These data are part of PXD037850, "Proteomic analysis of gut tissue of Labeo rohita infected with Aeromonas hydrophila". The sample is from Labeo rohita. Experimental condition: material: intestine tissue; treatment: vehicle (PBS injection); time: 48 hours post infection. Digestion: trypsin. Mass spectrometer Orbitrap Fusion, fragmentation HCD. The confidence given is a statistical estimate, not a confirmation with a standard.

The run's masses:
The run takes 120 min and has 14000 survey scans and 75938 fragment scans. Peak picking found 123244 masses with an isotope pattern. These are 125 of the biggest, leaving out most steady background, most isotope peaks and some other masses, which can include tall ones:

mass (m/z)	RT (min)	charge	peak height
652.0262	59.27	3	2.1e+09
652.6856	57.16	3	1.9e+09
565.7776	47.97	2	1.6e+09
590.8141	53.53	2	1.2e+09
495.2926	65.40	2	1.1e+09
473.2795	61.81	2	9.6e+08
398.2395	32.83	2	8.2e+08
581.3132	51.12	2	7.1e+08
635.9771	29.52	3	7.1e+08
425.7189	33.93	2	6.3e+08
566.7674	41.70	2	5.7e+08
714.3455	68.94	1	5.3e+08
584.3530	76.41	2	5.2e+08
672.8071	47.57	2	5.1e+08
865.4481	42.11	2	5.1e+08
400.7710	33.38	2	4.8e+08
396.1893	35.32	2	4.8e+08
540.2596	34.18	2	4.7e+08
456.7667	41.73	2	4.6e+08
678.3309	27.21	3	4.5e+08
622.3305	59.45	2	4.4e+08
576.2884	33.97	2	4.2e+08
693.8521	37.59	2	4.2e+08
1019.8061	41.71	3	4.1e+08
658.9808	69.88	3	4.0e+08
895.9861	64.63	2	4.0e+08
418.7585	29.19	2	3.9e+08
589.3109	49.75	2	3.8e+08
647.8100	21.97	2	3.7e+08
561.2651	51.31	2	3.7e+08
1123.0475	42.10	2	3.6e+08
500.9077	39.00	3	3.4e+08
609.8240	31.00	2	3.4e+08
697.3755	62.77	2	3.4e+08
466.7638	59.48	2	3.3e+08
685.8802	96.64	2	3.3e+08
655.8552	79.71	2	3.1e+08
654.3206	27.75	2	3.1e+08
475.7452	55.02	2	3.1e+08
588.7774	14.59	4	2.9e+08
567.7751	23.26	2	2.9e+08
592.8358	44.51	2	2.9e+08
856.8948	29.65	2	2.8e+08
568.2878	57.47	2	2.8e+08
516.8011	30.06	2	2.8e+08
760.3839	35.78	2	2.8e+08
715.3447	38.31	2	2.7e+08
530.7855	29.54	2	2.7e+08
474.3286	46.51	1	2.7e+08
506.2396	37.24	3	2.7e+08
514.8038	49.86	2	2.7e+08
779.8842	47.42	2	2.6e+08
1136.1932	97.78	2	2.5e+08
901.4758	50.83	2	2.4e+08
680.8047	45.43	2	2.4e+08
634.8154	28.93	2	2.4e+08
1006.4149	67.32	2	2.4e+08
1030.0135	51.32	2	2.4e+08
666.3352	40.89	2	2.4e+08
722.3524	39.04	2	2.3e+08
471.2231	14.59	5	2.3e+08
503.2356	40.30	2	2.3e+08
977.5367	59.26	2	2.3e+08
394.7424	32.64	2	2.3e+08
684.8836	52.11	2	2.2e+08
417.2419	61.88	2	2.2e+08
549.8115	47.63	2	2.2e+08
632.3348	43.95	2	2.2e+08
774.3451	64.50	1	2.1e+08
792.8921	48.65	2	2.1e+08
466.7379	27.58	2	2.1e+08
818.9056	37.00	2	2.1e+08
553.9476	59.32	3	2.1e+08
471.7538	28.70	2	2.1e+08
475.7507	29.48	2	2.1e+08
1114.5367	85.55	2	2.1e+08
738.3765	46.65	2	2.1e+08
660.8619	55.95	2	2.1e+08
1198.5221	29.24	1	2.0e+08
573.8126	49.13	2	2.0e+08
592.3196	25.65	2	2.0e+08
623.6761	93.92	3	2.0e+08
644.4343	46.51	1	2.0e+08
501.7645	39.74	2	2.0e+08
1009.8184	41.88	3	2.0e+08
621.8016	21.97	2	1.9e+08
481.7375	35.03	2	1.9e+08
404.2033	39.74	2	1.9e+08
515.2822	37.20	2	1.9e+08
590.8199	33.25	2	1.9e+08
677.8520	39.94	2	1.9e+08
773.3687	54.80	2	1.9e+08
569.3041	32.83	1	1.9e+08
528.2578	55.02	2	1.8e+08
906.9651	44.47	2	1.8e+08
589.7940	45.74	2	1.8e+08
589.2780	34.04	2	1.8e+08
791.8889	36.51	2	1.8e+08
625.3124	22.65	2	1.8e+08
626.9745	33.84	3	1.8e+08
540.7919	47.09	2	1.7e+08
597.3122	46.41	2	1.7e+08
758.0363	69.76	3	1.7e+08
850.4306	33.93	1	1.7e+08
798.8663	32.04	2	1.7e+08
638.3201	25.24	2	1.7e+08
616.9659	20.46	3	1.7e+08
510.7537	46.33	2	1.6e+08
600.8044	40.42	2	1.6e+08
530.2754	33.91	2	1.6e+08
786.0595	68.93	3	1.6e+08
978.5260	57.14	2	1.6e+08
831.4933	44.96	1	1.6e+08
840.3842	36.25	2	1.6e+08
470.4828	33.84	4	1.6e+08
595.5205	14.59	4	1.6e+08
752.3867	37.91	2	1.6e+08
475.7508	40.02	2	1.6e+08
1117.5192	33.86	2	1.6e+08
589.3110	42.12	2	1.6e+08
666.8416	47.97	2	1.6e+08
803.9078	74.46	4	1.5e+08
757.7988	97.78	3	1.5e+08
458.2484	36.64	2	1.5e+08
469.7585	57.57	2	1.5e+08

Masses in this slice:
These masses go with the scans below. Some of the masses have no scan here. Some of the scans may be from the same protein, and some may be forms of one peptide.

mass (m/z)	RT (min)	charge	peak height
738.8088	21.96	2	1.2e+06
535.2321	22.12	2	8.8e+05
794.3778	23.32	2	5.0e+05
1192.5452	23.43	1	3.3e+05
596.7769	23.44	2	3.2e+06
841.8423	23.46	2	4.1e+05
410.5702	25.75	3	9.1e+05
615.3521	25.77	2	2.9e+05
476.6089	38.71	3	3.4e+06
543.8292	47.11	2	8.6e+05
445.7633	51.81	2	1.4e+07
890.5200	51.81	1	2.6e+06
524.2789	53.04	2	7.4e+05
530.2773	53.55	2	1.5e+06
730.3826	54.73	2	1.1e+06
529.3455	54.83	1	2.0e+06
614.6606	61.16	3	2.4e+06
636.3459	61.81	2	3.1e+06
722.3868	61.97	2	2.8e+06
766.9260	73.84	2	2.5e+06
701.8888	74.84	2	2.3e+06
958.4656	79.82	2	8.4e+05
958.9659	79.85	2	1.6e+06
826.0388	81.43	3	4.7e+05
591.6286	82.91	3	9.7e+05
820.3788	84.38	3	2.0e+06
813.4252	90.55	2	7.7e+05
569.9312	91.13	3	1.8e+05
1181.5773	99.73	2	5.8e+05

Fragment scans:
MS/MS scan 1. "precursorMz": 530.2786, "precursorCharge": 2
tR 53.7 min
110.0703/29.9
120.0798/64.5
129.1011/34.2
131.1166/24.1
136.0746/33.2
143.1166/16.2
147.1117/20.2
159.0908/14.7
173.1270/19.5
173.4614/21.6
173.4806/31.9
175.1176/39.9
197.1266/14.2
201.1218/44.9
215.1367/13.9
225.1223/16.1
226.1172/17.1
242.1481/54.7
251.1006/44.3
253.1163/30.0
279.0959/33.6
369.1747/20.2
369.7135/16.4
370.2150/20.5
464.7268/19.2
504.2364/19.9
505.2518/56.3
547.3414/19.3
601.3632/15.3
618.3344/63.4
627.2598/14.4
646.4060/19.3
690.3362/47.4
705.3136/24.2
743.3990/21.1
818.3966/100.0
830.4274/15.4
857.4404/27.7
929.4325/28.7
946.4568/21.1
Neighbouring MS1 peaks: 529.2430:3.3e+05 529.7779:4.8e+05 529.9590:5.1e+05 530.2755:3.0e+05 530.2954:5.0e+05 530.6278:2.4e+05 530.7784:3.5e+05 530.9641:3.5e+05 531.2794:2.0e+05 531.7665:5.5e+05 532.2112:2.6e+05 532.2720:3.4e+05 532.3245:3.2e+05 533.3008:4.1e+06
Fragment assignments: none made
Best match: no peptide assigned

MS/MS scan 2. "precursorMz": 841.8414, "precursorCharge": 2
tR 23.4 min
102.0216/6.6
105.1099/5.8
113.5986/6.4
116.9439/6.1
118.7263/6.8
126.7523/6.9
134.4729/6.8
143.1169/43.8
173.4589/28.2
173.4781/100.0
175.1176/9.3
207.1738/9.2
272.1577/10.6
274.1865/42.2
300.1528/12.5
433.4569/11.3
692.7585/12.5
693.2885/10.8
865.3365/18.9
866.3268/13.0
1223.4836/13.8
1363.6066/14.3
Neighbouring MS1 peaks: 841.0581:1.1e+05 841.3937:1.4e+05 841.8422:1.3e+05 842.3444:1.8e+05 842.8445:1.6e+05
Fragment assignments: none made
Best match: no confident match

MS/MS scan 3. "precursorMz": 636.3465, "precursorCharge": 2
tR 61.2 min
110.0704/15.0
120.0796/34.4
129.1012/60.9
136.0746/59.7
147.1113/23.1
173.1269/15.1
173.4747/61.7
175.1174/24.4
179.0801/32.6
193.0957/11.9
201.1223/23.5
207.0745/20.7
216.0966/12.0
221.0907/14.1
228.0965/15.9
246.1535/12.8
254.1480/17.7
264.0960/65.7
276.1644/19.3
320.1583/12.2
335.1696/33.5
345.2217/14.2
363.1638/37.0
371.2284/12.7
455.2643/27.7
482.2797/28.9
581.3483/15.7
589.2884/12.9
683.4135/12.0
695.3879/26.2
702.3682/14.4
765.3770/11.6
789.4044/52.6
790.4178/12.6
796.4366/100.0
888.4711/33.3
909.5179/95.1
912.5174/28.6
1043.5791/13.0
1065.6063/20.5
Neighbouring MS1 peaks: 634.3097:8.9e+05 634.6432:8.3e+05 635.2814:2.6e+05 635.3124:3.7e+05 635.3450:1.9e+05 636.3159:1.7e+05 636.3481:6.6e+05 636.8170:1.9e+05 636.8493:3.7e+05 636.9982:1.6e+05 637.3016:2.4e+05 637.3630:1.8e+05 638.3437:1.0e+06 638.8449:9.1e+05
Fragment assignments: y1 +R at 175.1174 | y2 +A at 246.1535 | y3 +V at 345.2217 | y4 +H at 482.2797 | y5 +V at 581.3483 | y6 +N at 695.3879 | y7 +T at 796.4366 | y8 +I at 909.5179 | y8++ at 455.2643 | y10 +GV at 1065.6063 | b1 +(carb)-Y at 207.0745 | b2 +G at 264.0960 | b3 +V at 363.1638 | a1 at 179.0801 | a3 at 335.1696 | internal TN at 216.0966 | internal GVIT at 371.2284 | immonium H at 110.0704 | immonium Y at 136.0746
Best match: (carb)-YGVITNVHVAR
How sure: 0.90
From: Cold-inducible RNA-binding-like protein (ROHU_023234, A0A498MX37)

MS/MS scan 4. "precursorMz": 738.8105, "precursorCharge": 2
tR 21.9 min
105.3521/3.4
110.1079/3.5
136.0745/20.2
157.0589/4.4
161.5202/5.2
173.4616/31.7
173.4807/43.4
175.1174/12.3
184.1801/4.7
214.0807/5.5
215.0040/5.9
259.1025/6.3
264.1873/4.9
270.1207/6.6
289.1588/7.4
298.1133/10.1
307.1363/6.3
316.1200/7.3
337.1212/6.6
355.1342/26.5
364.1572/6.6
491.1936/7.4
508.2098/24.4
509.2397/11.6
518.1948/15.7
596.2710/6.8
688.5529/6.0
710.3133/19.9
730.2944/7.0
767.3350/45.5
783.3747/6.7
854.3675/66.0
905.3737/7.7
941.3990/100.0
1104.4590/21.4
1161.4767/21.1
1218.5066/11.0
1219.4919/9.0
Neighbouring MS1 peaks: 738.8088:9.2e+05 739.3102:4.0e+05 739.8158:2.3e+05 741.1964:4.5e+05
Fragment assignments: y1 +R at 175.1174 | y2 +N at 289.1588 | y4 +GY at 509.2397 | y5 +S at 596.2710 | y7 +GG at 710.3133 | y8 +G at 767.3350 | y9 +S at 854.3675 | y10 +S at 941.3990 | y11 +Y at 1104.4590 | y12 +G at 1161.4767 | y13 +G at 1218.5066 | b4 at 259.1025 | b5 +G at 316.1200 | b5-H2O at 298.1133 | b6-H2O at 355.1342 | b7-H2O at 518.1948 | parent-NH3++ at 730.2944 | immonium Y at 136.0745
Best match: SGGGGGYSSGGGSGYNR
How sure: 0.99
From: Cold-inducible RNA-binding-like protein (ROHU_023234, A0A498MX37)

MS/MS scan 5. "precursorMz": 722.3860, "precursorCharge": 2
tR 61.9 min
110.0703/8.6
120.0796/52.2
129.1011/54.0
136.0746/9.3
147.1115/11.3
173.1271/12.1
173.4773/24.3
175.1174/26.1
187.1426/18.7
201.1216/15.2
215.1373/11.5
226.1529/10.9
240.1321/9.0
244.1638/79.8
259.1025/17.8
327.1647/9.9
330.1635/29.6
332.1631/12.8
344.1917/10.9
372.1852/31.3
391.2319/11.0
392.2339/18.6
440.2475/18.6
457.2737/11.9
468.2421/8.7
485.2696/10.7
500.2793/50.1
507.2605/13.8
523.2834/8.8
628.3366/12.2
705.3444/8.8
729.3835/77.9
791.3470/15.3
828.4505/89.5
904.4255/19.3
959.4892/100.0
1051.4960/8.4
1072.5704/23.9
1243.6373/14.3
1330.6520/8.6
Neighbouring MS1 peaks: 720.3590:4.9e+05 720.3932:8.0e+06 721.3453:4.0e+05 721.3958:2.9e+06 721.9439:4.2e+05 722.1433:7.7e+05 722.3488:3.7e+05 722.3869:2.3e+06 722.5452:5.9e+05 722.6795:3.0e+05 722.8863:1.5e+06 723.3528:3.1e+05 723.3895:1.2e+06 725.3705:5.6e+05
Fragment assignments: y1 +R at 175.1174 | y4 +PLD at 500.2793 | y5 +Q at 628.3366 | y6 +T at 729.3835 | y7 +V at 828.4505 | y8 +M at 959.4892 | y9 +L at 1072.5704 | y11 +GN at 1243.6373 | b2 +LS at 201.1216 | b4 +GN at 372.1852 | b5 +L at 485.2696 | b3-H2O at 240.1321 | b5-NH3 at 468.2421 | a2 at 173.1271 | a4 at 344.1917 | a5 at 457.2737 | internal SGN at 259.1025 | internal TQP at 327.1647 | internal MVT at 332.1631 | internal TQPL at 440.2475
Best match: LSGNLMVTQPLDR
How sure: 0.99
From: Cadherin-1 (ROHU_026754, A0A498MFD4)

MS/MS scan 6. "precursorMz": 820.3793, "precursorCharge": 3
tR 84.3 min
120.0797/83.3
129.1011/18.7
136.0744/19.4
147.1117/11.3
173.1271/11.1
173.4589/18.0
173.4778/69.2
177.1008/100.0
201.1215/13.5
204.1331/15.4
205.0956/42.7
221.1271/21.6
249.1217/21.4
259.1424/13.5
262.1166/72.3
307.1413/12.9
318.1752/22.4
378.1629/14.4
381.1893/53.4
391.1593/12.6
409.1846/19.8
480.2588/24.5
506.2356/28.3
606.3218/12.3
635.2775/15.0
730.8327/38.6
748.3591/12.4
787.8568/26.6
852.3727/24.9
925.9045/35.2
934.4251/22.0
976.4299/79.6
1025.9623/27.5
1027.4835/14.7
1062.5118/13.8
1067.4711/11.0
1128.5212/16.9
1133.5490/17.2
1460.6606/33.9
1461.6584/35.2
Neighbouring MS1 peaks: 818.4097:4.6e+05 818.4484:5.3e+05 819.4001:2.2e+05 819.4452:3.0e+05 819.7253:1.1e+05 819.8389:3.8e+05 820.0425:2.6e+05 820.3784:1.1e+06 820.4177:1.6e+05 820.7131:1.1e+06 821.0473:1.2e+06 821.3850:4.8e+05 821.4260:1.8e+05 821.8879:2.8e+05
Fragment assignments: y1 +K at 147.1117 | y2 +G at 204.1331 | y3 +N at 318.1752 | y5 +GM at 506.2356 | y6 +E at 635.2775 | y7 +L at 748.3591 | y9 +DA at 934.4251 | y10 +K at 1062.5118 | y11 +A at 1133.5490 | y14 +PDD at 1460.6606 | y14++ at 730.8327 | y15++ +N at 787.8568 | y16++ +E at 852.3727 | y17++ +F at 925.9045 | y18++ +T at 976.4299 | y19++ +V at 1025.9623 | b2 +GF at 205.0956 | b3 +G at 262.1166 | b4 +F at 409.1846 | y1-H2O at 129.1011 | a2 at 177.1008 | a4 at 381.1893 | internal VT-CO at 173.1271 | internal VT at 201.1215 | internal TF-CO at 221.1271 | internal TF at 249.1217 | internal TFE at 378.1629 | internal FEN at 391.1593 | immonium F at 120.0797 | y14 isotope at 1461.6584
Best match: GFGFVTFENPDDAKDALEGMNGK
How sure: 0.99
From: Cold-inducible RNA-binding-like protein (ROHU_023234, A0A498MX37)

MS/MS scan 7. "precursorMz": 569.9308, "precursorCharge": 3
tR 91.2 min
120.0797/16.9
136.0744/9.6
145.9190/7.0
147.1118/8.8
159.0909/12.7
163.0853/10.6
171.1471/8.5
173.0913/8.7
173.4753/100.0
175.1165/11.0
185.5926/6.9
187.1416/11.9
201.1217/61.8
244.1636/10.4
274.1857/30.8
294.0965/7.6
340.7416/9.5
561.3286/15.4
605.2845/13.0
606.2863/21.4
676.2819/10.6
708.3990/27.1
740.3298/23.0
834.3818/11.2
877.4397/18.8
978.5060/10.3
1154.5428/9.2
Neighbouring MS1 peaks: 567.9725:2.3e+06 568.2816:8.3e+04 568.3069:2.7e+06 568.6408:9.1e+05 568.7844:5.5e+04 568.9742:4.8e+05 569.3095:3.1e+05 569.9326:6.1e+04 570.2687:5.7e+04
Fragment assignments: none made
Best match: not identified

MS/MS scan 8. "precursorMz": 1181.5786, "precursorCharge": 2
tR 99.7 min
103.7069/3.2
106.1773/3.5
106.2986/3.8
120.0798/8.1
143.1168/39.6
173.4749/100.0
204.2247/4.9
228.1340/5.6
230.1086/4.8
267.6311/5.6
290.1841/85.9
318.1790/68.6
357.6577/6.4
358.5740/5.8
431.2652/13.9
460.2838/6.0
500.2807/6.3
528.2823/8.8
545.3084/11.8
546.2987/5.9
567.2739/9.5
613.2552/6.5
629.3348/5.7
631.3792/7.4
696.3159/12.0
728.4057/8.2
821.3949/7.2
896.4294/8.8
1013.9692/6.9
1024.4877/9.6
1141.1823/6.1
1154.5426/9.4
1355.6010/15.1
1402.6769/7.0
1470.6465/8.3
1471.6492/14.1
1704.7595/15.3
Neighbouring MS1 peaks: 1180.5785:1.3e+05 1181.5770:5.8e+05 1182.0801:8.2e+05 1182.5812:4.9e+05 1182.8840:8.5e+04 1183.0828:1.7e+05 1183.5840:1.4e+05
Fragment assignments: y5 at 567.2739 | y6 +E at 696.3159 | y8 +SL at 896.4294 | y9 +Q at 1024.4877 | y13 at 1470.6465 | y15 +SF at 1704.7595 | b2 +(cam)-LF at 318.1790 | b3 +I at 431.2652 | b5 +GG at 545.3084 | y19-H2O++ at 1013.9692 | a1 at 143.1168 | a2 at 290.1841 | internal IGG at 228.1340 | immonium F at 120.0798 | y13 isotope at 1471.6492
Best match: (cam)-LFIGGLSFDTTEQSLEDAFSK
How sure: 0.35
From: Cold-inducible RNA-binding-like protein (ROHU_023234, A0A498MX37), if the peptide is right

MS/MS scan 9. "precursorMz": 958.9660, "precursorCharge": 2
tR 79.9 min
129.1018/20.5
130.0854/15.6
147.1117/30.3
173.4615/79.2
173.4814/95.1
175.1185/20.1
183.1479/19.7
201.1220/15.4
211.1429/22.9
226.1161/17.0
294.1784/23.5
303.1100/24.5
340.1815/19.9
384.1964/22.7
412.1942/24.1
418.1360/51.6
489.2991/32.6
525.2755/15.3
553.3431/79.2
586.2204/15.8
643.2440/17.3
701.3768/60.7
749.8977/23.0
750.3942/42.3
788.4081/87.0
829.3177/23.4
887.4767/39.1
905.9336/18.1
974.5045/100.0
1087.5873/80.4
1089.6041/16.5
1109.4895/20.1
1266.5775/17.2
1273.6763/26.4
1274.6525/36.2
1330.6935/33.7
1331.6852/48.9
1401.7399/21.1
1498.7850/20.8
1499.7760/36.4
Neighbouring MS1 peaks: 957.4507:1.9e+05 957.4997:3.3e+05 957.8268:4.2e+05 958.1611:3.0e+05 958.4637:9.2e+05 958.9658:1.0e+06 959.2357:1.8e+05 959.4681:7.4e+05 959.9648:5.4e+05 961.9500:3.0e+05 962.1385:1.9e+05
Fragment assignments: y1 +K at 147.1117 | y5 at 489.2991 | y7 +PD at 701.3768 | y8 +S at 788.4081 | y9 +V at 887.4767 | y10 +S at 974.5045 | y11 +L at 1087.5873 | y12 +W at 1273.6763 | y13 +G at 1330.6935 | y14 +A at 1401.7399 | y15 +P at 1498.7850 | y15++ at 749.8977 | b3 +MGN at 303.1100 | b4 +D at 418.1360 | b6 +PA at 586.2204 | b7 +G at 643.2440 | b8 +W at 829.3177 | y1-H2O at 129.1018 | y1-NH3 at 130.0854 | internal LS at 201.1220 | internal PAG at 226.1161 | internal PAGW at 412.1942 | internal PAGWL at 525.2755 | y15++ isotope at 750.3942 | y15 isotope at 1499.7760
Best match: MGNDPAGWLSVSPDTGAIK at M+1
How sure: 0.99
From: Cadherin-1 (ROHU_026754, A0A498MFD4)

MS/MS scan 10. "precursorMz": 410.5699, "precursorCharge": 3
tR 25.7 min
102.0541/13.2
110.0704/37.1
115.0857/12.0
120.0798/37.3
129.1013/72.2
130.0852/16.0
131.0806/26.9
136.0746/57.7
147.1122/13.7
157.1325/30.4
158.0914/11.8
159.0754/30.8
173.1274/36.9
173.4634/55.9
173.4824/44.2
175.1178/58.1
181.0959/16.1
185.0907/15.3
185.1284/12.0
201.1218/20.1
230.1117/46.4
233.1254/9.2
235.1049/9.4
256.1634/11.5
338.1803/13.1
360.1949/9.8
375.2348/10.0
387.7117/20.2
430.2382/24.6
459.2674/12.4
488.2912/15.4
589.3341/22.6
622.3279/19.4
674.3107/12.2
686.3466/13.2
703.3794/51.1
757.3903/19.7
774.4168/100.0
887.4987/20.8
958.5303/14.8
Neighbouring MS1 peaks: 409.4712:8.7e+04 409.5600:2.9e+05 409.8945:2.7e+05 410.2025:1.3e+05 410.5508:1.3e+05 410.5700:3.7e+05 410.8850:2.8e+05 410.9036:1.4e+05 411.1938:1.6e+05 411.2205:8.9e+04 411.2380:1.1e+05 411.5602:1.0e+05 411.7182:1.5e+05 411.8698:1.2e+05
Fragment assignments: y1 +R at 175.1178 | y4 +ANK at 488.2912 | y5 +T at 589.3341 | y6 +N at 703.3794 | y7 +A at 774.4168 | y7++ at 387.7117 | y8 +L at 887.4987 | y9 +A at 958.5303 | b2 +IS at 201.1218 | y1-NH3 at 158.0914 | y6-NH3 at 686.3466 | y7-NH3 at 757.3903 | a2 at 173.1274 | internal SAA at 230.1117 | internal AAL at 256.1634
Best match: ISAALANTANKR
How sure: 0.99
From: Dual specificity kinase TTK isoform X1 (ROHU_034899, A0A498L5M6)

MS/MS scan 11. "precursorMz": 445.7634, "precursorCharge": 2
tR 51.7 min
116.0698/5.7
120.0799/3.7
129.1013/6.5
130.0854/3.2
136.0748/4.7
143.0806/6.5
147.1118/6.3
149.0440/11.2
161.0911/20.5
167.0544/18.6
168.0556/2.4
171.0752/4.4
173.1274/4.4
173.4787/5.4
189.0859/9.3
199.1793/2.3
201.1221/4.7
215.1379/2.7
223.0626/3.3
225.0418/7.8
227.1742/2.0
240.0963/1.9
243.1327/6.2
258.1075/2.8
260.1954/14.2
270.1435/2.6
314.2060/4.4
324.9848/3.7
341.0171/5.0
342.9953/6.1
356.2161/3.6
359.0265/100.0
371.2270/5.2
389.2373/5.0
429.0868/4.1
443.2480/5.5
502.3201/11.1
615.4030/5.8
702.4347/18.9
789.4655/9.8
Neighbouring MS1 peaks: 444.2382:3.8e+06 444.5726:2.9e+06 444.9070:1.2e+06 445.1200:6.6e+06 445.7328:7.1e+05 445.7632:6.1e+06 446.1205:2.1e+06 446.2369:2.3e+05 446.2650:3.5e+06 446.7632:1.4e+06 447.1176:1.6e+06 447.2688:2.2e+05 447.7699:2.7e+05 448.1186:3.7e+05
Fragment assignments: y1 +K at 147.1118 | y2 +L at 260.1954 | y3 +E at 389.2373 | y4 +L at 502.3201 | y5 +L at 615.4030 | y6 +S at 702.4347 | y7 +S at 789.4655 | b2 +TS at 189.0859 | y1-H2O at 129.1013 | y1-NH3 at 130.0854 | y3-H2O at 371.2270 | b2-H2O at 171.0752 | b3-H2O at 258.1075 | a2 at 161.0911 | internal SLL at 314.2060 | internal LLE at 356.2161 | internal SLLE at 443.2480
Best match: TSSLLELK
How sure: 0.99
From: CD81 antigen (ROHU_012765, A0A498LA69)

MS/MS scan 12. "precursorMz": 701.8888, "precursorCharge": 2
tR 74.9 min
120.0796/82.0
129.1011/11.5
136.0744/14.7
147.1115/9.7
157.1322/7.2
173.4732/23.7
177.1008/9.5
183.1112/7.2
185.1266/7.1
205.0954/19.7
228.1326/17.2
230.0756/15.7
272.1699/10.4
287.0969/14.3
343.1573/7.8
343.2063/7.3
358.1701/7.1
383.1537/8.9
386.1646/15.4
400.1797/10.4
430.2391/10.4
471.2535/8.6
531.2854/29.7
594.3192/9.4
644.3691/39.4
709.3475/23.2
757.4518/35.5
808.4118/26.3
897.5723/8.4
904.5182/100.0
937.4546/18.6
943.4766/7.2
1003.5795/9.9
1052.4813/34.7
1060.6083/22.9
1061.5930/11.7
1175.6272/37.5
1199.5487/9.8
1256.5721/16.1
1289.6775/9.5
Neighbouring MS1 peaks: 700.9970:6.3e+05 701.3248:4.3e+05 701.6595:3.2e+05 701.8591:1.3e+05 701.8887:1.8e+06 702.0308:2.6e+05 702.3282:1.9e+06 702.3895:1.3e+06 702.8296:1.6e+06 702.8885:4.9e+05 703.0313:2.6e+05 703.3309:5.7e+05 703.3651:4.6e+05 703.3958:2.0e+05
Fragment assignments: y2 +PR at 272.1699 | y3 +A at 343.2063 | y4 +S at 430.2391 | y5 +T at 531.2854 | y6 +L at 644.3691 | y7 +L at 757.4518 | y8 +F at 904.5182 | y9 +V at 1003.5795 | y10 +G at 1060.6083 | y11 +D at 1175.6272 | y12 +N at 1289.6775 | b2 +IN at 228.1326 | b3 +D at 343.1573 | b4 +G at 400.1797 | b4-NH3 at 383.1537 | internal ND at 230.0756 | internal NDG at 287.0969 | internal NDGV at 386.1646 | immonium F at 120.0796
Best match: INDGVFLLTSAPR
How sure: 0.90
From: Splicing factor, proline- and glutamine-rich (H4Q32_006128, A0ABQ8LQ81)
Likely interfering peptide: FGFDEVDNGYLK, 2+, precursor 702.33. Ions: y1 at 147.1115 | b2 at 205.0954 | y5 at 594.3192 | y6 at 709.3475 | y7 at 808.4118 | y8 at 937.4546 | y9 at 1052.4813 | y10 at 1199.5487 | y11 at 1256.5721

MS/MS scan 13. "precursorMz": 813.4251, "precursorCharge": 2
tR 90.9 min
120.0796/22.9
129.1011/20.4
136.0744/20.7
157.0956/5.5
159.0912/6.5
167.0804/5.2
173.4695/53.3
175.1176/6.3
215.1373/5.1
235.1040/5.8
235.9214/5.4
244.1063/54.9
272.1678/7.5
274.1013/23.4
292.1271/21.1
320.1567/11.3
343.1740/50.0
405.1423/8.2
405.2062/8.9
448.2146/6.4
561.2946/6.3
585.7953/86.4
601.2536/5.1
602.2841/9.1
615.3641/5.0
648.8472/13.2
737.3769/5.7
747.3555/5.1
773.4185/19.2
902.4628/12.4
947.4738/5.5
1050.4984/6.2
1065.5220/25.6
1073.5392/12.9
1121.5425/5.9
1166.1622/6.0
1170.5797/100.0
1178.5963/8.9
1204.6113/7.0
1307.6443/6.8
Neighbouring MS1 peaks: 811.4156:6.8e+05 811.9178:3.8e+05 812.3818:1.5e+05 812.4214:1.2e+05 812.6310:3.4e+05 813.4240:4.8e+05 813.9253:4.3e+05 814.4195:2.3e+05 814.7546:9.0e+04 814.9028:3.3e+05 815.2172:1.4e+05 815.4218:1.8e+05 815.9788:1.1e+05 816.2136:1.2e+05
Fragment assignments: y1 +R at 175.1176 | y5 at 602.2841 | y9 at 1073.5392 | y10 +P at 1170.5797 | y10++ at 585.7953 | b2 +GW at 244.1063 | b3 +V at 343.1740 | immonium F at 120.0796 | immonium W at 159.0912
Best match: GWVIPPFNLPENSR
How sure: 0.90
From: Cadherin-1 (ROHU_026754, A0A498MFD4)

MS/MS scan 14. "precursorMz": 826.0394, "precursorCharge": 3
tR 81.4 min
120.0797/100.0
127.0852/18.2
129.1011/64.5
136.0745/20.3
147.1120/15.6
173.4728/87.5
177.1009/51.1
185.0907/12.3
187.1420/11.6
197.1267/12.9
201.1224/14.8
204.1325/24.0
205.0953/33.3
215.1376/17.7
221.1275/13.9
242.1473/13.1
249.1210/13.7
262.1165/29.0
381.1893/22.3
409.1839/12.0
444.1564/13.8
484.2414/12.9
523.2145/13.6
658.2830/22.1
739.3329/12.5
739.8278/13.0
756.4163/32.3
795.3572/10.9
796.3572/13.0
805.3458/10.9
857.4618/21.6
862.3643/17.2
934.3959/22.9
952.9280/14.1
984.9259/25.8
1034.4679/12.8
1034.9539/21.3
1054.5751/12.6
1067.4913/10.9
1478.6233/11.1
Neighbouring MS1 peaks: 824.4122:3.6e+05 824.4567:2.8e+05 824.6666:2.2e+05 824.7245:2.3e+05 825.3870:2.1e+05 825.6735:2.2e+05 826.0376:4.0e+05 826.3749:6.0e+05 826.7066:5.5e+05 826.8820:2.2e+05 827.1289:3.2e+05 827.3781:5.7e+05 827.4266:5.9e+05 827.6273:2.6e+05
Compared with scan 6, the neutral mass is about 16.98 Da heavier. Recurring here: that scan's b2, b3, b4, y1 and y2. Moved by the same mass, divided by the ion's charge: scan 6's y5 to 523.2145, y14++ to 739.3329, y17++ to 934.3959, y18++ to 984.9259, y19++ to 1034.4679.
Fragment assignments: y1 +K at 147.1120 | y2 +G at 204.1325 | y5 +GM(ox)N(deam) at 523.2145 | y14++ at 739.3329 | y17++ +FEN at 934.3959 | y18++ +T at 984.9259 | y19++ +V at 1034.4679 | b2 +GF at 205.0953 | b3 +G at 262.1165 | b4 +F at 409.1839 | y1-H2O at 129.1011 | y18-CH4SO++ at 952.9280 | a2 at 177.1009 | a4 at 381.1893 | internal VT at 201.1224 | internal TF-CO at 221.1275 | internal TF at 249.1210 | immonium F at 120.0797 | y14++ isotope at 739.8278
Best match: GFGFVTFENPDDAKDALEGM(ox)N(deam)GK
How sure: 0.90
From: Cold-inducible RNA-binding-like protein (ROHU_023234, A0A498MX37)

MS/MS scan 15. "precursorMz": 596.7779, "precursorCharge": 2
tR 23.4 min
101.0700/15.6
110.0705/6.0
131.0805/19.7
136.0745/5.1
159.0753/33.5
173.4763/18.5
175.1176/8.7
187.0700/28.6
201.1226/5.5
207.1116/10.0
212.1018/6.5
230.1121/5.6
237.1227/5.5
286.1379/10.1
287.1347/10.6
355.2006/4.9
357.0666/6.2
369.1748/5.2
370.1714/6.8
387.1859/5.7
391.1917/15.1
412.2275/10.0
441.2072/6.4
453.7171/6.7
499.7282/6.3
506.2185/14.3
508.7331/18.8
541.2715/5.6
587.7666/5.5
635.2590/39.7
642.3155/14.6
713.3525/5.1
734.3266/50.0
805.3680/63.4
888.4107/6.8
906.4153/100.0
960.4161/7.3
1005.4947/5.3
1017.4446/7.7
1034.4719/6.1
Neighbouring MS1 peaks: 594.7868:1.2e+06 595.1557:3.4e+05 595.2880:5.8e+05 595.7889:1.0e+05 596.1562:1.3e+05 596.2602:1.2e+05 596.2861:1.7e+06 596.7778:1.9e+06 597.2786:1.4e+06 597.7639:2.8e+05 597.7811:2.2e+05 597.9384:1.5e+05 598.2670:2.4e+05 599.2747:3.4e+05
Fragment assignments: y1 +R at 175.1176 | y3 +SE at 391.1917 | y4 +D at 506.2185 | y5 +E at 635.2590 | y6 +V at 734.3266 | y7 +A at 805.3680 | y8 +T at 906.4153 | y8++ at 453.7171 | y9 +Q at 1034.4719 | b2 +SA at 159.0753 | b3 +Q at 287.1347 | y8-H2O at 888.4107 | y9-NH3 at 1017.4446 | y9-H2O++ at 508.7331 | b4-H2O at 370.1714 | b5-H2O at 441.2072 | a2 at 131.0805 | parent-H2O++ at 587.7666 | internal QT-H2O at 212.1018 | internal QT at 230.1121 | immonium Q at 101.0700
Best match: SAQTAVEDSER
How sure: 0.99
From: Tripartite motif-containing protein 16 (H4Q32_027841, A0ABQ8L0J7)

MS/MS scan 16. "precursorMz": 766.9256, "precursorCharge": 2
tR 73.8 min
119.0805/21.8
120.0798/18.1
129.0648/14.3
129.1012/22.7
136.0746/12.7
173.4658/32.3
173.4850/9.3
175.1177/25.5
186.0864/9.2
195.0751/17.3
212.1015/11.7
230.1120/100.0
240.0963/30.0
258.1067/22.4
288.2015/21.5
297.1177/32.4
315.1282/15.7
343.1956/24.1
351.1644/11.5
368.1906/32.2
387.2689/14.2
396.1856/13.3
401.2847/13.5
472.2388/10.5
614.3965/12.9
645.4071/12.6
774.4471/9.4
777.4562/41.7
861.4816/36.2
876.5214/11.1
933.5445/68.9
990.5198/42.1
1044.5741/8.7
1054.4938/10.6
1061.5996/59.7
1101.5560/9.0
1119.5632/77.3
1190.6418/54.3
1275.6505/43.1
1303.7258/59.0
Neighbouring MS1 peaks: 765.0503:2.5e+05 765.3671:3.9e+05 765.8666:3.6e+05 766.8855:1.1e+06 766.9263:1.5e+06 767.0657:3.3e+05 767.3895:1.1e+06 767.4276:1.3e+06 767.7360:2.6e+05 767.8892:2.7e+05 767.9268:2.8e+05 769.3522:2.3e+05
Fragment assignments: y1 +R at 175.1177 | y2 +L at 288.2015 | y3 +V at 387.2689 | y5 +NI at 614.3965 | y6 +Y at 777.4562 | y7 +V at 876.5214 | y8 +G at 933.5445 | y9 +Q at 1061.5996 | y10 +E at 1190.6418 | y11 +L at 1303.7258 | b2 +TQ at 230.1120 | b3 +L at 343.1956 | b4 +E at 472.2388 | y9-NH3 at 1044.5741 | b2-H2O at 212.1015 | internal QG at 186.0864 | internal EQ-H2O at 240.0963 | internal EQ at 258.1067 | internal EQG-H2O at 297.1177 | internal EQG at 315.1282 | immonium Y at 136.0746
Best match: TQLEQGVYNIVLR
How sure: 0.99
From: Cadherin-1 (ROHU_026754, A0A498MFD4)

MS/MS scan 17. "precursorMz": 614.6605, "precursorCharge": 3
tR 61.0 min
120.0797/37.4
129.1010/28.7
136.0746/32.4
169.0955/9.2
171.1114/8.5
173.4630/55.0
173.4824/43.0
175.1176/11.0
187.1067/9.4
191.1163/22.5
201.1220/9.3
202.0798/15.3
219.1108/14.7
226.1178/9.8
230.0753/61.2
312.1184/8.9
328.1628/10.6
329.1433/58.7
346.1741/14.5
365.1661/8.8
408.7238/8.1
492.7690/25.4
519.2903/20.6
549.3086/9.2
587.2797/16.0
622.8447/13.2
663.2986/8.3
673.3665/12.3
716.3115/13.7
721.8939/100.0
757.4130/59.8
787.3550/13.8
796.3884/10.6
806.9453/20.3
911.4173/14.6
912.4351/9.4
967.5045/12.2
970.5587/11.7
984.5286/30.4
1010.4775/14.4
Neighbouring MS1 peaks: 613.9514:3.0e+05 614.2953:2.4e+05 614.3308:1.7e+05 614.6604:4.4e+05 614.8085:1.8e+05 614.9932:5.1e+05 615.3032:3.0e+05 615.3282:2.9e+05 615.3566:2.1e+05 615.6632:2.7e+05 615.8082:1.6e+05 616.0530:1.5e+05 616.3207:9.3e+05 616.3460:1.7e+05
Fragment assignments: y1 +R at 175.1176 | y6++ at 408.7238 | y8 +PA at 984.5286 | y8++ at 492.7690 | y9++ +L at 549.3086 | y10++ +F at 622.8447 | y11++ +T at 673.3665 | y12++ +P at 721.8939 | y13++ +A at 757.4130 | y14++ +V at 806.9453 | b2 +ND at 230.0753 | b3 +V at 329.1433 | y8-NH3 at 967.5045 | b3-NH3 at 312.1184 | a2 at 202.0798 | internal AP at 169.0955 | internal VA at 171.1114 | internal PQ at 226.1178 | internal PTF-H2O at 328.1628 | internal PTF at 346.1741 | immonium F at 120.0797 | immonium Y at 136.0746
Best match: NDVAPTFLPAPQYRPR
How sure: 0.99
From: Cadherin-1 (ROHU_026754, A0A498MFD4)

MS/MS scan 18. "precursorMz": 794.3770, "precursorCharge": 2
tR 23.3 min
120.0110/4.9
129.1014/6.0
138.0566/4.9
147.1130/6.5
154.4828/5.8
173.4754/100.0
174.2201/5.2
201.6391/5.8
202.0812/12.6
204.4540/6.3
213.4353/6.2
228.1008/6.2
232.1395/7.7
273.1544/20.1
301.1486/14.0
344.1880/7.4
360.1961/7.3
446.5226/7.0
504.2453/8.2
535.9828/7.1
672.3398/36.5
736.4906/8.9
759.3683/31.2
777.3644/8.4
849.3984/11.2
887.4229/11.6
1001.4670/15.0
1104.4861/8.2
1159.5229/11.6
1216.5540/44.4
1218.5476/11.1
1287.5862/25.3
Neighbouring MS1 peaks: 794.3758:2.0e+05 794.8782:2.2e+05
Fragment assignments: y2 +GR at 232.1395 | y4 +GA at 360.1961 | y6 +GS at 504.2453 | y8 +PA at 672.3398 | y9 +S at 759.3683 | y10 +Q at 887.4229 | y11 +N at 1001.4670 | y13 +GT at 1159.5229 | y14 +G at 1216.5540 | y15 +A at 1287.5862 | b3 +SGG at 202.0812 | b4 +V at 301.1486 | a4 at 273.1544
Best match: SGGVAGGTNQSPAGSGAGR
How sure: 0.99
From: Striatin-4 (ROHU_006650, A0A498MTI5)

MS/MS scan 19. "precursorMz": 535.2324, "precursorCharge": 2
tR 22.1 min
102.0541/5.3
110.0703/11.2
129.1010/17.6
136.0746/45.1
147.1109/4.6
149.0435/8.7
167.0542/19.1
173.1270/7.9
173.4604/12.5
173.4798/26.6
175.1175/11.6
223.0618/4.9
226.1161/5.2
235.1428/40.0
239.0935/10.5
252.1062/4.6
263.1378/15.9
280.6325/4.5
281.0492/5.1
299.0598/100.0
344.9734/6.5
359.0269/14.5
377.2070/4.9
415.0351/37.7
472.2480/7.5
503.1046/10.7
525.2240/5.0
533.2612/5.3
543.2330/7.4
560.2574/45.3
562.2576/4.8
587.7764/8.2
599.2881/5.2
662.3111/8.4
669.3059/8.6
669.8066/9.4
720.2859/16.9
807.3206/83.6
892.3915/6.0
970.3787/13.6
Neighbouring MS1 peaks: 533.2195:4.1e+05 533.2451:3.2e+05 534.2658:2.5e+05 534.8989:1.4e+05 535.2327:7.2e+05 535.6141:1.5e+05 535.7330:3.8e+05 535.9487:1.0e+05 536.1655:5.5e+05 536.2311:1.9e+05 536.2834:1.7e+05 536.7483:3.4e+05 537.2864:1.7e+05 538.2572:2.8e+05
Fragment assignments: y1 +R at 175.1175 | y4 +PQC(cam) at 560.2574 | y4++ at 280.6325 | y5 +C(cam) at 720.2859 | y6 +S at 807.3206 | y7 +Y at 970.3787 | b2 +VY at 263.1378 | y4-NH3 at 543.2330 | a2 at 235.1428 | internal PQ at 226.1161 | immonium Y at 136.0746
Best match: VYSC(cam)PQC(cam)R
How sure: 0.99
From: Tripartite motif-containing protein 16 (H4Q32_027841, A0ABQ8L0J7)
Likely interfering peptide: HNLC(cam)GETEEEQTR, 3+, precursor 534.90. Ions: b2 at 252.1062 | b4 at 525.2240 | y4 at 533.2612 | y5 at 662.3111 | y7 at 892.3915

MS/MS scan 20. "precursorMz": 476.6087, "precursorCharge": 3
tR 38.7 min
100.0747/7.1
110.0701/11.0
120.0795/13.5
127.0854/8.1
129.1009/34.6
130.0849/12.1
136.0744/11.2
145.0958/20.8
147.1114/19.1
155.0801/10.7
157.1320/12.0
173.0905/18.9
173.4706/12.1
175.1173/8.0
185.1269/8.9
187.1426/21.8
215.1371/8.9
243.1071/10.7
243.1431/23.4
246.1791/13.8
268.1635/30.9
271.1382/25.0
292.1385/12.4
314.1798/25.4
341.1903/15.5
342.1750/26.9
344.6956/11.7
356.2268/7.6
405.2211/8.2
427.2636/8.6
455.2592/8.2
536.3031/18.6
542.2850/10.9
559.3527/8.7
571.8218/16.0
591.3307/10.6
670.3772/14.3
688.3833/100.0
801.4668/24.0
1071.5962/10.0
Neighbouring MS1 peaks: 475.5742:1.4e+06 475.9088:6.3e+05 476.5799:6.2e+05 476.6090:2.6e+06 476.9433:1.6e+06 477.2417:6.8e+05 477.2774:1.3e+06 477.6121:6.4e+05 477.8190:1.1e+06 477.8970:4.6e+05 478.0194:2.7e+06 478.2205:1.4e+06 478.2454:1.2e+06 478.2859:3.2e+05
Fragment assignments: y1 +K at 147.1114 | y5 at 688.3833 | y5++ at 344.6956 | y6 +I at 801.4668 | b2 +TL at 215.1371 | b5++ +QQR at 314.1798 | y1-H2O at 129.1009 | y1-NH3 at 130.0849 | a2 at 187.1426
Best match: TLQQRIQQREK
How sure: 0.90
From: Tripartite motif-containing protein 16 (H4Q32_027841, A0ABQ8L0J7)

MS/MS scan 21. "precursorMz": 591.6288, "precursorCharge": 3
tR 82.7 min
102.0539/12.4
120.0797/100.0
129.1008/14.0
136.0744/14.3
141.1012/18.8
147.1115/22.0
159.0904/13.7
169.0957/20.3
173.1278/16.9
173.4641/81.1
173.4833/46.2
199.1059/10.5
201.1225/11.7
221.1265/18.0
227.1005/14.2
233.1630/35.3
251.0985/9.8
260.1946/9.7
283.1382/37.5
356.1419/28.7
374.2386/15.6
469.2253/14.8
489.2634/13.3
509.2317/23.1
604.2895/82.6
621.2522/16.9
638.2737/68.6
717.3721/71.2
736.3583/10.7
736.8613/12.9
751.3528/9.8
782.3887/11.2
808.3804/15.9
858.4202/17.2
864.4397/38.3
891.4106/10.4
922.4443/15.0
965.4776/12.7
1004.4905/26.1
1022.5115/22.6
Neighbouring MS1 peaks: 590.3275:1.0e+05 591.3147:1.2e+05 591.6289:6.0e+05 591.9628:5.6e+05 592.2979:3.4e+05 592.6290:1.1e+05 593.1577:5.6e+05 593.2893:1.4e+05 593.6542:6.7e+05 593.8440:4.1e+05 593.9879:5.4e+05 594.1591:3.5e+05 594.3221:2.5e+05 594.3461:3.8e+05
Fragment assignments: y1 +K at 147.1115 | y2 +L at 260.1946 | y3 +N at 374.2386 | y4 +D at 489.2634 | y5 +D at 604.2895 | y6 +I at 717.3721 | y7 +F at 864.4397 | y8 +T at 965.4776 | y9 +G at 1022.5115 | b2 +PA at 169.0957 | b3 +N at 283.1382 | b5 +PE at 509.2317 | b6 +E at 638.2737 | b7 +I at 751.3528 | b8 +G at 808.3804 | y1-H2O at 129.1008 | y9-H2O at 1004.4905 | y13-H2O++ at 736.8613 | b6-NH3 at 621.2522 | b9-H2O at 891.4106 | a2 at 141.1012 | internal PE-CO at 199.1059 | internal PE at 227.1005 | internal PEE at 356.1419 | internal PEEI at 469.2253 | immonium E at 102.0539 | immonium F at 120.0797
Best match: PANPEEIGTFIDDNLK
How sure: 0.99
From: Cadherin-1 (ROHU_026754, A0A498MFD4)

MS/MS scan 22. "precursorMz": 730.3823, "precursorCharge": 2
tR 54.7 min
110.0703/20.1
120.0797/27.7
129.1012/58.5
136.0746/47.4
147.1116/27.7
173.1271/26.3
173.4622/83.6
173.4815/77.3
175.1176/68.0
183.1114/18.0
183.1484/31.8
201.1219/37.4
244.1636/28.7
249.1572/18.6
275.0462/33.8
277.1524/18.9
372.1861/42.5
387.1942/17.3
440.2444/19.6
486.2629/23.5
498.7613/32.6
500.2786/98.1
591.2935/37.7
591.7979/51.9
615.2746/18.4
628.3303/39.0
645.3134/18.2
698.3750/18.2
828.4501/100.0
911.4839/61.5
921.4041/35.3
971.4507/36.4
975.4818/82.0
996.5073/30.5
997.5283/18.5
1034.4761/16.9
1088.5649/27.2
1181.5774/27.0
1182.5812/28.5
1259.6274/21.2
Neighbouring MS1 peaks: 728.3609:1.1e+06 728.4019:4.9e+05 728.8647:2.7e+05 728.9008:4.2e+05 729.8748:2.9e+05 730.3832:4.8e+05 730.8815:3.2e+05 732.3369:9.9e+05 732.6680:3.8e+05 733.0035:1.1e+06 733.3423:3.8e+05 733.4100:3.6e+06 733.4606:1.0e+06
Against scan 5, this peptide measures about 15.99 Da heavier. Shared peaks include scan 5's b2, b4, y1, y4, y5 and y7. Shifted by that mass: that scan's y8 to 975.4818, y9 to 1088.5649, y11 to 1259.6274.
Fragment assignments: y1 +R at 175.1176 | y4 +PLD at 500.2786 | y5 +Q at 628.3303 | y7 +VT at 828.4501 | y8 +M(ox) at 975.4818 | y9 +L at 1088.5649 | y11 +GN at 1259.6274 | b2 +LS at 201.1219 | b4 +GN at 372.1861 | y8-CH4SO at 911.4839 | b2-H2O at 183.1114 | b6-NH3 at 615.2746 | a2 at 173.1271 | parent-CH4SO++ at 698.3750 | internal TQPL at 440.2444
Best match: LSGNLM(ox)VTQPLDR
How sure: 0.99
From: Cadherin-1 (ROHU_026754, A0A498MFD4)

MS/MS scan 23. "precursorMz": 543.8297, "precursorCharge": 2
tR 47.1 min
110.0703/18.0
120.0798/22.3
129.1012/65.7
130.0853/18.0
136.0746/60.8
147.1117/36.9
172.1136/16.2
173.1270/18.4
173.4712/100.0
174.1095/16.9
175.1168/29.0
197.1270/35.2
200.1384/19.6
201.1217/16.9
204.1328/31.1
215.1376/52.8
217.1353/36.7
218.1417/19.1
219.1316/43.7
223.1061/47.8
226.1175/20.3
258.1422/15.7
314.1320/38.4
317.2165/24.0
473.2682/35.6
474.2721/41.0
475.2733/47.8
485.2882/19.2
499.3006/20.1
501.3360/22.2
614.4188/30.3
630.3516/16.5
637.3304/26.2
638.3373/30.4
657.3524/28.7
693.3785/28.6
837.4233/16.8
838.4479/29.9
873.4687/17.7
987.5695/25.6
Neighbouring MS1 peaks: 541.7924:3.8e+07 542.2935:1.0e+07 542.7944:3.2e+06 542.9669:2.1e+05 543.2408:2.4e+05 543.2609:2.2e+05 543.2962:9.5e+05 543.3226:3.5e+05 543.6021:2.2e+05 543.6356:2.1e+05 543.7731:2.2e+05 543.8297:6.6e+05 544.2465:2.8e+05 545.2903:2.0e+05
Fragment assignments: y1 +K at 147.1117 | y3 +VA at 317.2165 | y5 +AL at 501.3360 | y6 +I at 614.4188 | y10 at 987.5695 | b3 +VGT at 258.1422 | b7 at 657.3524 | y1-NH3 at 130.0853 | y2-H2O at 200.1384 | y2-NH3 at 201.1217 | y10-H2O++ at 485.2882 | a2 at 129.1012
Best match: VGTSQIALVAK
How sure: 0.99
From: Translation initiation factor eIF2B subunit delta (H4Q32_014665, A0ABQ8LNS7)

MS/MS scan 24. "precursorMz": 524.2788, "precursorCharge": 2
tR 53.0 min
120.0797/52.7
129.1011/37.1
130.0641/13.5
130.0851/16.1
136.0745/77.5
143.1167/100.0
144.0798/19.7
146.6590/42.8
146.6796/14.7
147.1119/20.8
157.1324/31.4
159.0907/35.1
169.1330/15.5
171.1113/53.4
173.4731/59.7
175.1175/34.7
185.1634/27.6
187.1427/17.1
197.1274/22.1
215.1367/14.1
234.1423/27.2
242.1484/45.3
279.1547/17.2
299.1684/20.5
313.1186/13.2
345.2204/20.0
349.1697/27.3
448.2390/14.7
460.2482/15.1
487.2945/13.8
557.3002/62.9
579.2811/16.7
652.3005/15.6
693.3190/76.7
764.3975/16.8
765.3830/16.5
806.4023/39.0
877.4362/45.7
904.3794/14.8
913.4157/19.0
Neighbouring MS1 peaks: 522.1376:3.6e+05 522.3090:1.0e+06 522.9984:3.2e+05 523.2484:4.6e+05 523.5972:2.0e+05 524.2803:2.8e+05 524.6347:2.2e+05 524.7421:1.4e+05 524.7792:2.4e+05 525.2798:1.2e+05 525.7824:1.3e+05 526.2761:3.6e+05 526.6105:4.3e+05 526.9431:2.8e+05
Fragment assignments: y1 +K at 147.1119 | y2 +S at 234.1423 | y3 +D at 349.1697 | y4 +V at 448.2390 | y5 +M at 579.2811 | y6 +N at 693.3190 | y7 +I at 806.4023 | y8 +A at 877.4362 | b2 +GL at 171.1113 | b3 +A at 242.1484 | y1-H2O at 129.1011 | y1-NH3 at 130.0851 | a2 at 143.1167 | internal AIN at 299.1684
Best match: GLAINMVDSK
How sure: 0.99
From: RNA helicase (ROHU_017222, A0A498NH26)

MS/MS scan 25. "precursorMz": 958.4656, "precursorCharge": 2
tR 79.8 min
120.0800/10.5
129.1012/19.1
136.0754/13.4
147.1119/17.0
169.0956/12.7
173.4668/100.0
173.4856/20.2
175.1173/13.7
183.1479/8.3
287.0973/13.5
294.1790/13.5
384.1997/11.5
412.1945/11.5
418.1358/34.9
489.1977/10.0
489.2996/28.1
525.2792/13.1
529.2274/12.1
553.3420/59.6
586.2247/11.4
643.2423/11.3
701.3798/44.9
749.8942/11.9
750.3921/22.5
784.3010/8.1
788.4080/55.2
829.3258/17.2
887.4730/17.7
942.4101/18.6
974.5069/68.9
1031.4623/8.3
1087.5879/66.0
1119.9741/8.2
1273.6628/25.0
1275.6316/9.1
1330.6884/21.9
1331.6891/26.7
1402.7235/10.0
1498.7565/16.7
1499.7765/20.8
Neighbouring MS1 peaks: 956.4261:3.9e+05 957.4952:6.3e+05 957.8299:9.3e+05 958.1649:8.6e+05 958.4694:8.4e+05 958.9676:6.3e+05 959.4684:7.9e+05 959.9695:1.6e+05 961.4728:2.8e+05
Fragment assignments: y1 +K at 147.1119 | y5 at 489.2996 | y7 +PD at 701.3798 | y8 +S at 788.4080 | y9 +V at 887.4730 | y10 +S at 974.5069 | y11 +L at 1087.5879 | y12 +W at 1273.6628 | y13 +G at 1330.6884 | y15++ +PA at 749.8942 | b4 at 418.1358 | b6 +PA at 586.2247 | b7 +G at 643.2423 | b8 +W at 829.3258 | b9 +L at 942.4101 | y1-H2O at 129.1012 | internal PA at 169.0956 | internal GND at 287.0973 | internal PAGW at 412.1945 | internal PAGWL at 525.2792 | y13 isotope at 1331.6891
Best match: MGNDPAGWLSVSPDTGAIK
How sure: 0.99
From: Cadherin-1 (ROHU_026754, A0A498MFD4)

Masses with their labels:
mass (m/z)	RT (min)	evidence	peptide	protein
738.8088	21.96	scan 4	SGGGGGYSSGGGSGYNR	Cold-inducible RNA-binding-like protein (A0A498MX37)
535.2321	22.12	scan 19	VYSC(cam)PQC(cam)R	Tripartite motif-containing protein 16 (A0ABQ8L0J7)
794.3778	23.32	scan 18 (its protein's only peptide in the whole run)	SGGVAGGTNQSPAGSGAGR	Striatin-4 (A0A498MTI5) (rests on one peptide)
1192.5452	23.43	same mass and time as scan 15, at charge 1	SAQTAVEDSER	Tripartite motif-containing protein 16 (A0ABQ8L0J7)
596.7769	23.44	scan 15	SAQTAVEDSER	Tripartite motif-containing protein 16 (A0ABQ8L0J7)
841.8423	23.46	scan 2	not assigned	-
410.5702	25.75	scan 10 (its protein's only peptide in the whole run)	ISAALANTANKR	Dual specificity kinase TTK isoform X1 (A0A498L5M6) (rests on one peptide)
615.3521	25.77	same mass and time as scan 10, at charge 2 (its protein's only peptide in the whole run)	ISAALANTANKR	Dual specificity kinase TTK isoform X1 (A0A498L5M6) (rests on one peptide)
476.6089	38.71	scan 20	TLQQRIQQREK	Tripartite motif-containing protein 16 (A0ABQ8L0J7)
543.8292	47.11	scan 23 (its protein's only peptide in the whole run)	VGTSQIALVAK	Translation initiation factor eIF2B subunit delta (A0ABQ8LNS7) (rests on one peptide)
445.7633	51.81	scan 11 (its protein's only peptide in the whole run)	TSSLLELK	CD81 antigen (A0A498LA69) (rests on one peptide)
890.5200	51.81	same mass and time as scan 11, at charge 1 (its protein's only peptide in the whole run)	TSSLLELK	CD81 antigen (A0A498LA69) (rests on one peptide)
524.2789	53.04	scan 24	GLAINMVDSK	RNA helicase (A0A498NH26)
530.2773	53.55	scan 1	not assigned	-
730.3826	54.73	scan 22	LSGNLM(ox)VTQPLDR	Cadherin-1 (A0A498MFD4)
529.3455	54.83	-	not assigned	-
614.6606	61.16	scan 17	NDVAPTFLPAPQYRPR	Cadherin-1 (A0A498MFD4)
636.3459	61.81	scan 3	(carb)-YGVITNVHVAR	Cold-inducible RNA-binding-like protein (A0A498MX37)
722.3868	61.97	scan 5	LSGNLMVTQPLDR	Cadherin-1 (A0A498MFD4)
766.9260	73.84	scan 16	TQLEQGVYNIVLR	Cadherin-1 (A0A498MFD4)
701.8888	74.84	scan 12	INDGVFLLTSAPR	Splicing factor, proline- and glutamine-rich (A0ABQ8LQ81)
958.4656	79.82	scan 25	MGNDPAGWLSVSPDTGAIK	Cadherin-1 (A0A498MFD4)
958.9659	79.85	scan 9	MGNDPAGWLSVSPDTGAIK at M+1	Cadherin-1 (A0A498MFD4)
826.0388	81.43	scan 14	GFGFVTFENPDDAKDALEGM(ox)N(deam)GK	Cold-inducible RNA-binding-like protein (A0A498MX37)
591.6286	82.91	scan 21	PANPEEIGTFIDDNLK	Cadherin-1 (A0A498MFD4)
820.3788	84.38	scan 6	GFGFVTFENPDDAKDALEGMNGK	Cold-inducible RNA-binding-like protein (A0A498MX37)
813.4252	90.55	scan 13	GWVIPPFNLPENSR	Cadherin-1 (A0A498MFD4)
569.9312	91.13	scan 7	not assigned	-
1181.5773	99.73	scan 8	(cam)-LFIGGLSFDTTEQSLEDAFSK (only a guess)	Cold-inducible RNA-binding-like protein (A0A498MX37), if the peptide is right

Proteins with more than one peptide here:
- Scans 3, 4, 6 and 14: 3 peptides of Cold-inducible RNA-binding-like protein (ROHU_023234, A0A498MX37). These scans cover residues 75-85, 94-116 and 196-212 of its 240 residues. Scan 8 may belong here too.
- Scans 5, 9, 13, 16, 17, 21, 22 and 25: 6 peptides of Cadherin-1 (ROHU_026754, A0A498MFD4). These scans cover residues 155-168, 210-222, 525-543, 655-667 and 748-779 of its 844 residues.
- Scans 15, 19 and 20: 3 peptides of Tripartite motif-containing protein 16 (H4Q32_027841, A0ABQ8L0J7). These scans cover residues 87-94, 238-248 and 263-273 of its 584 residues.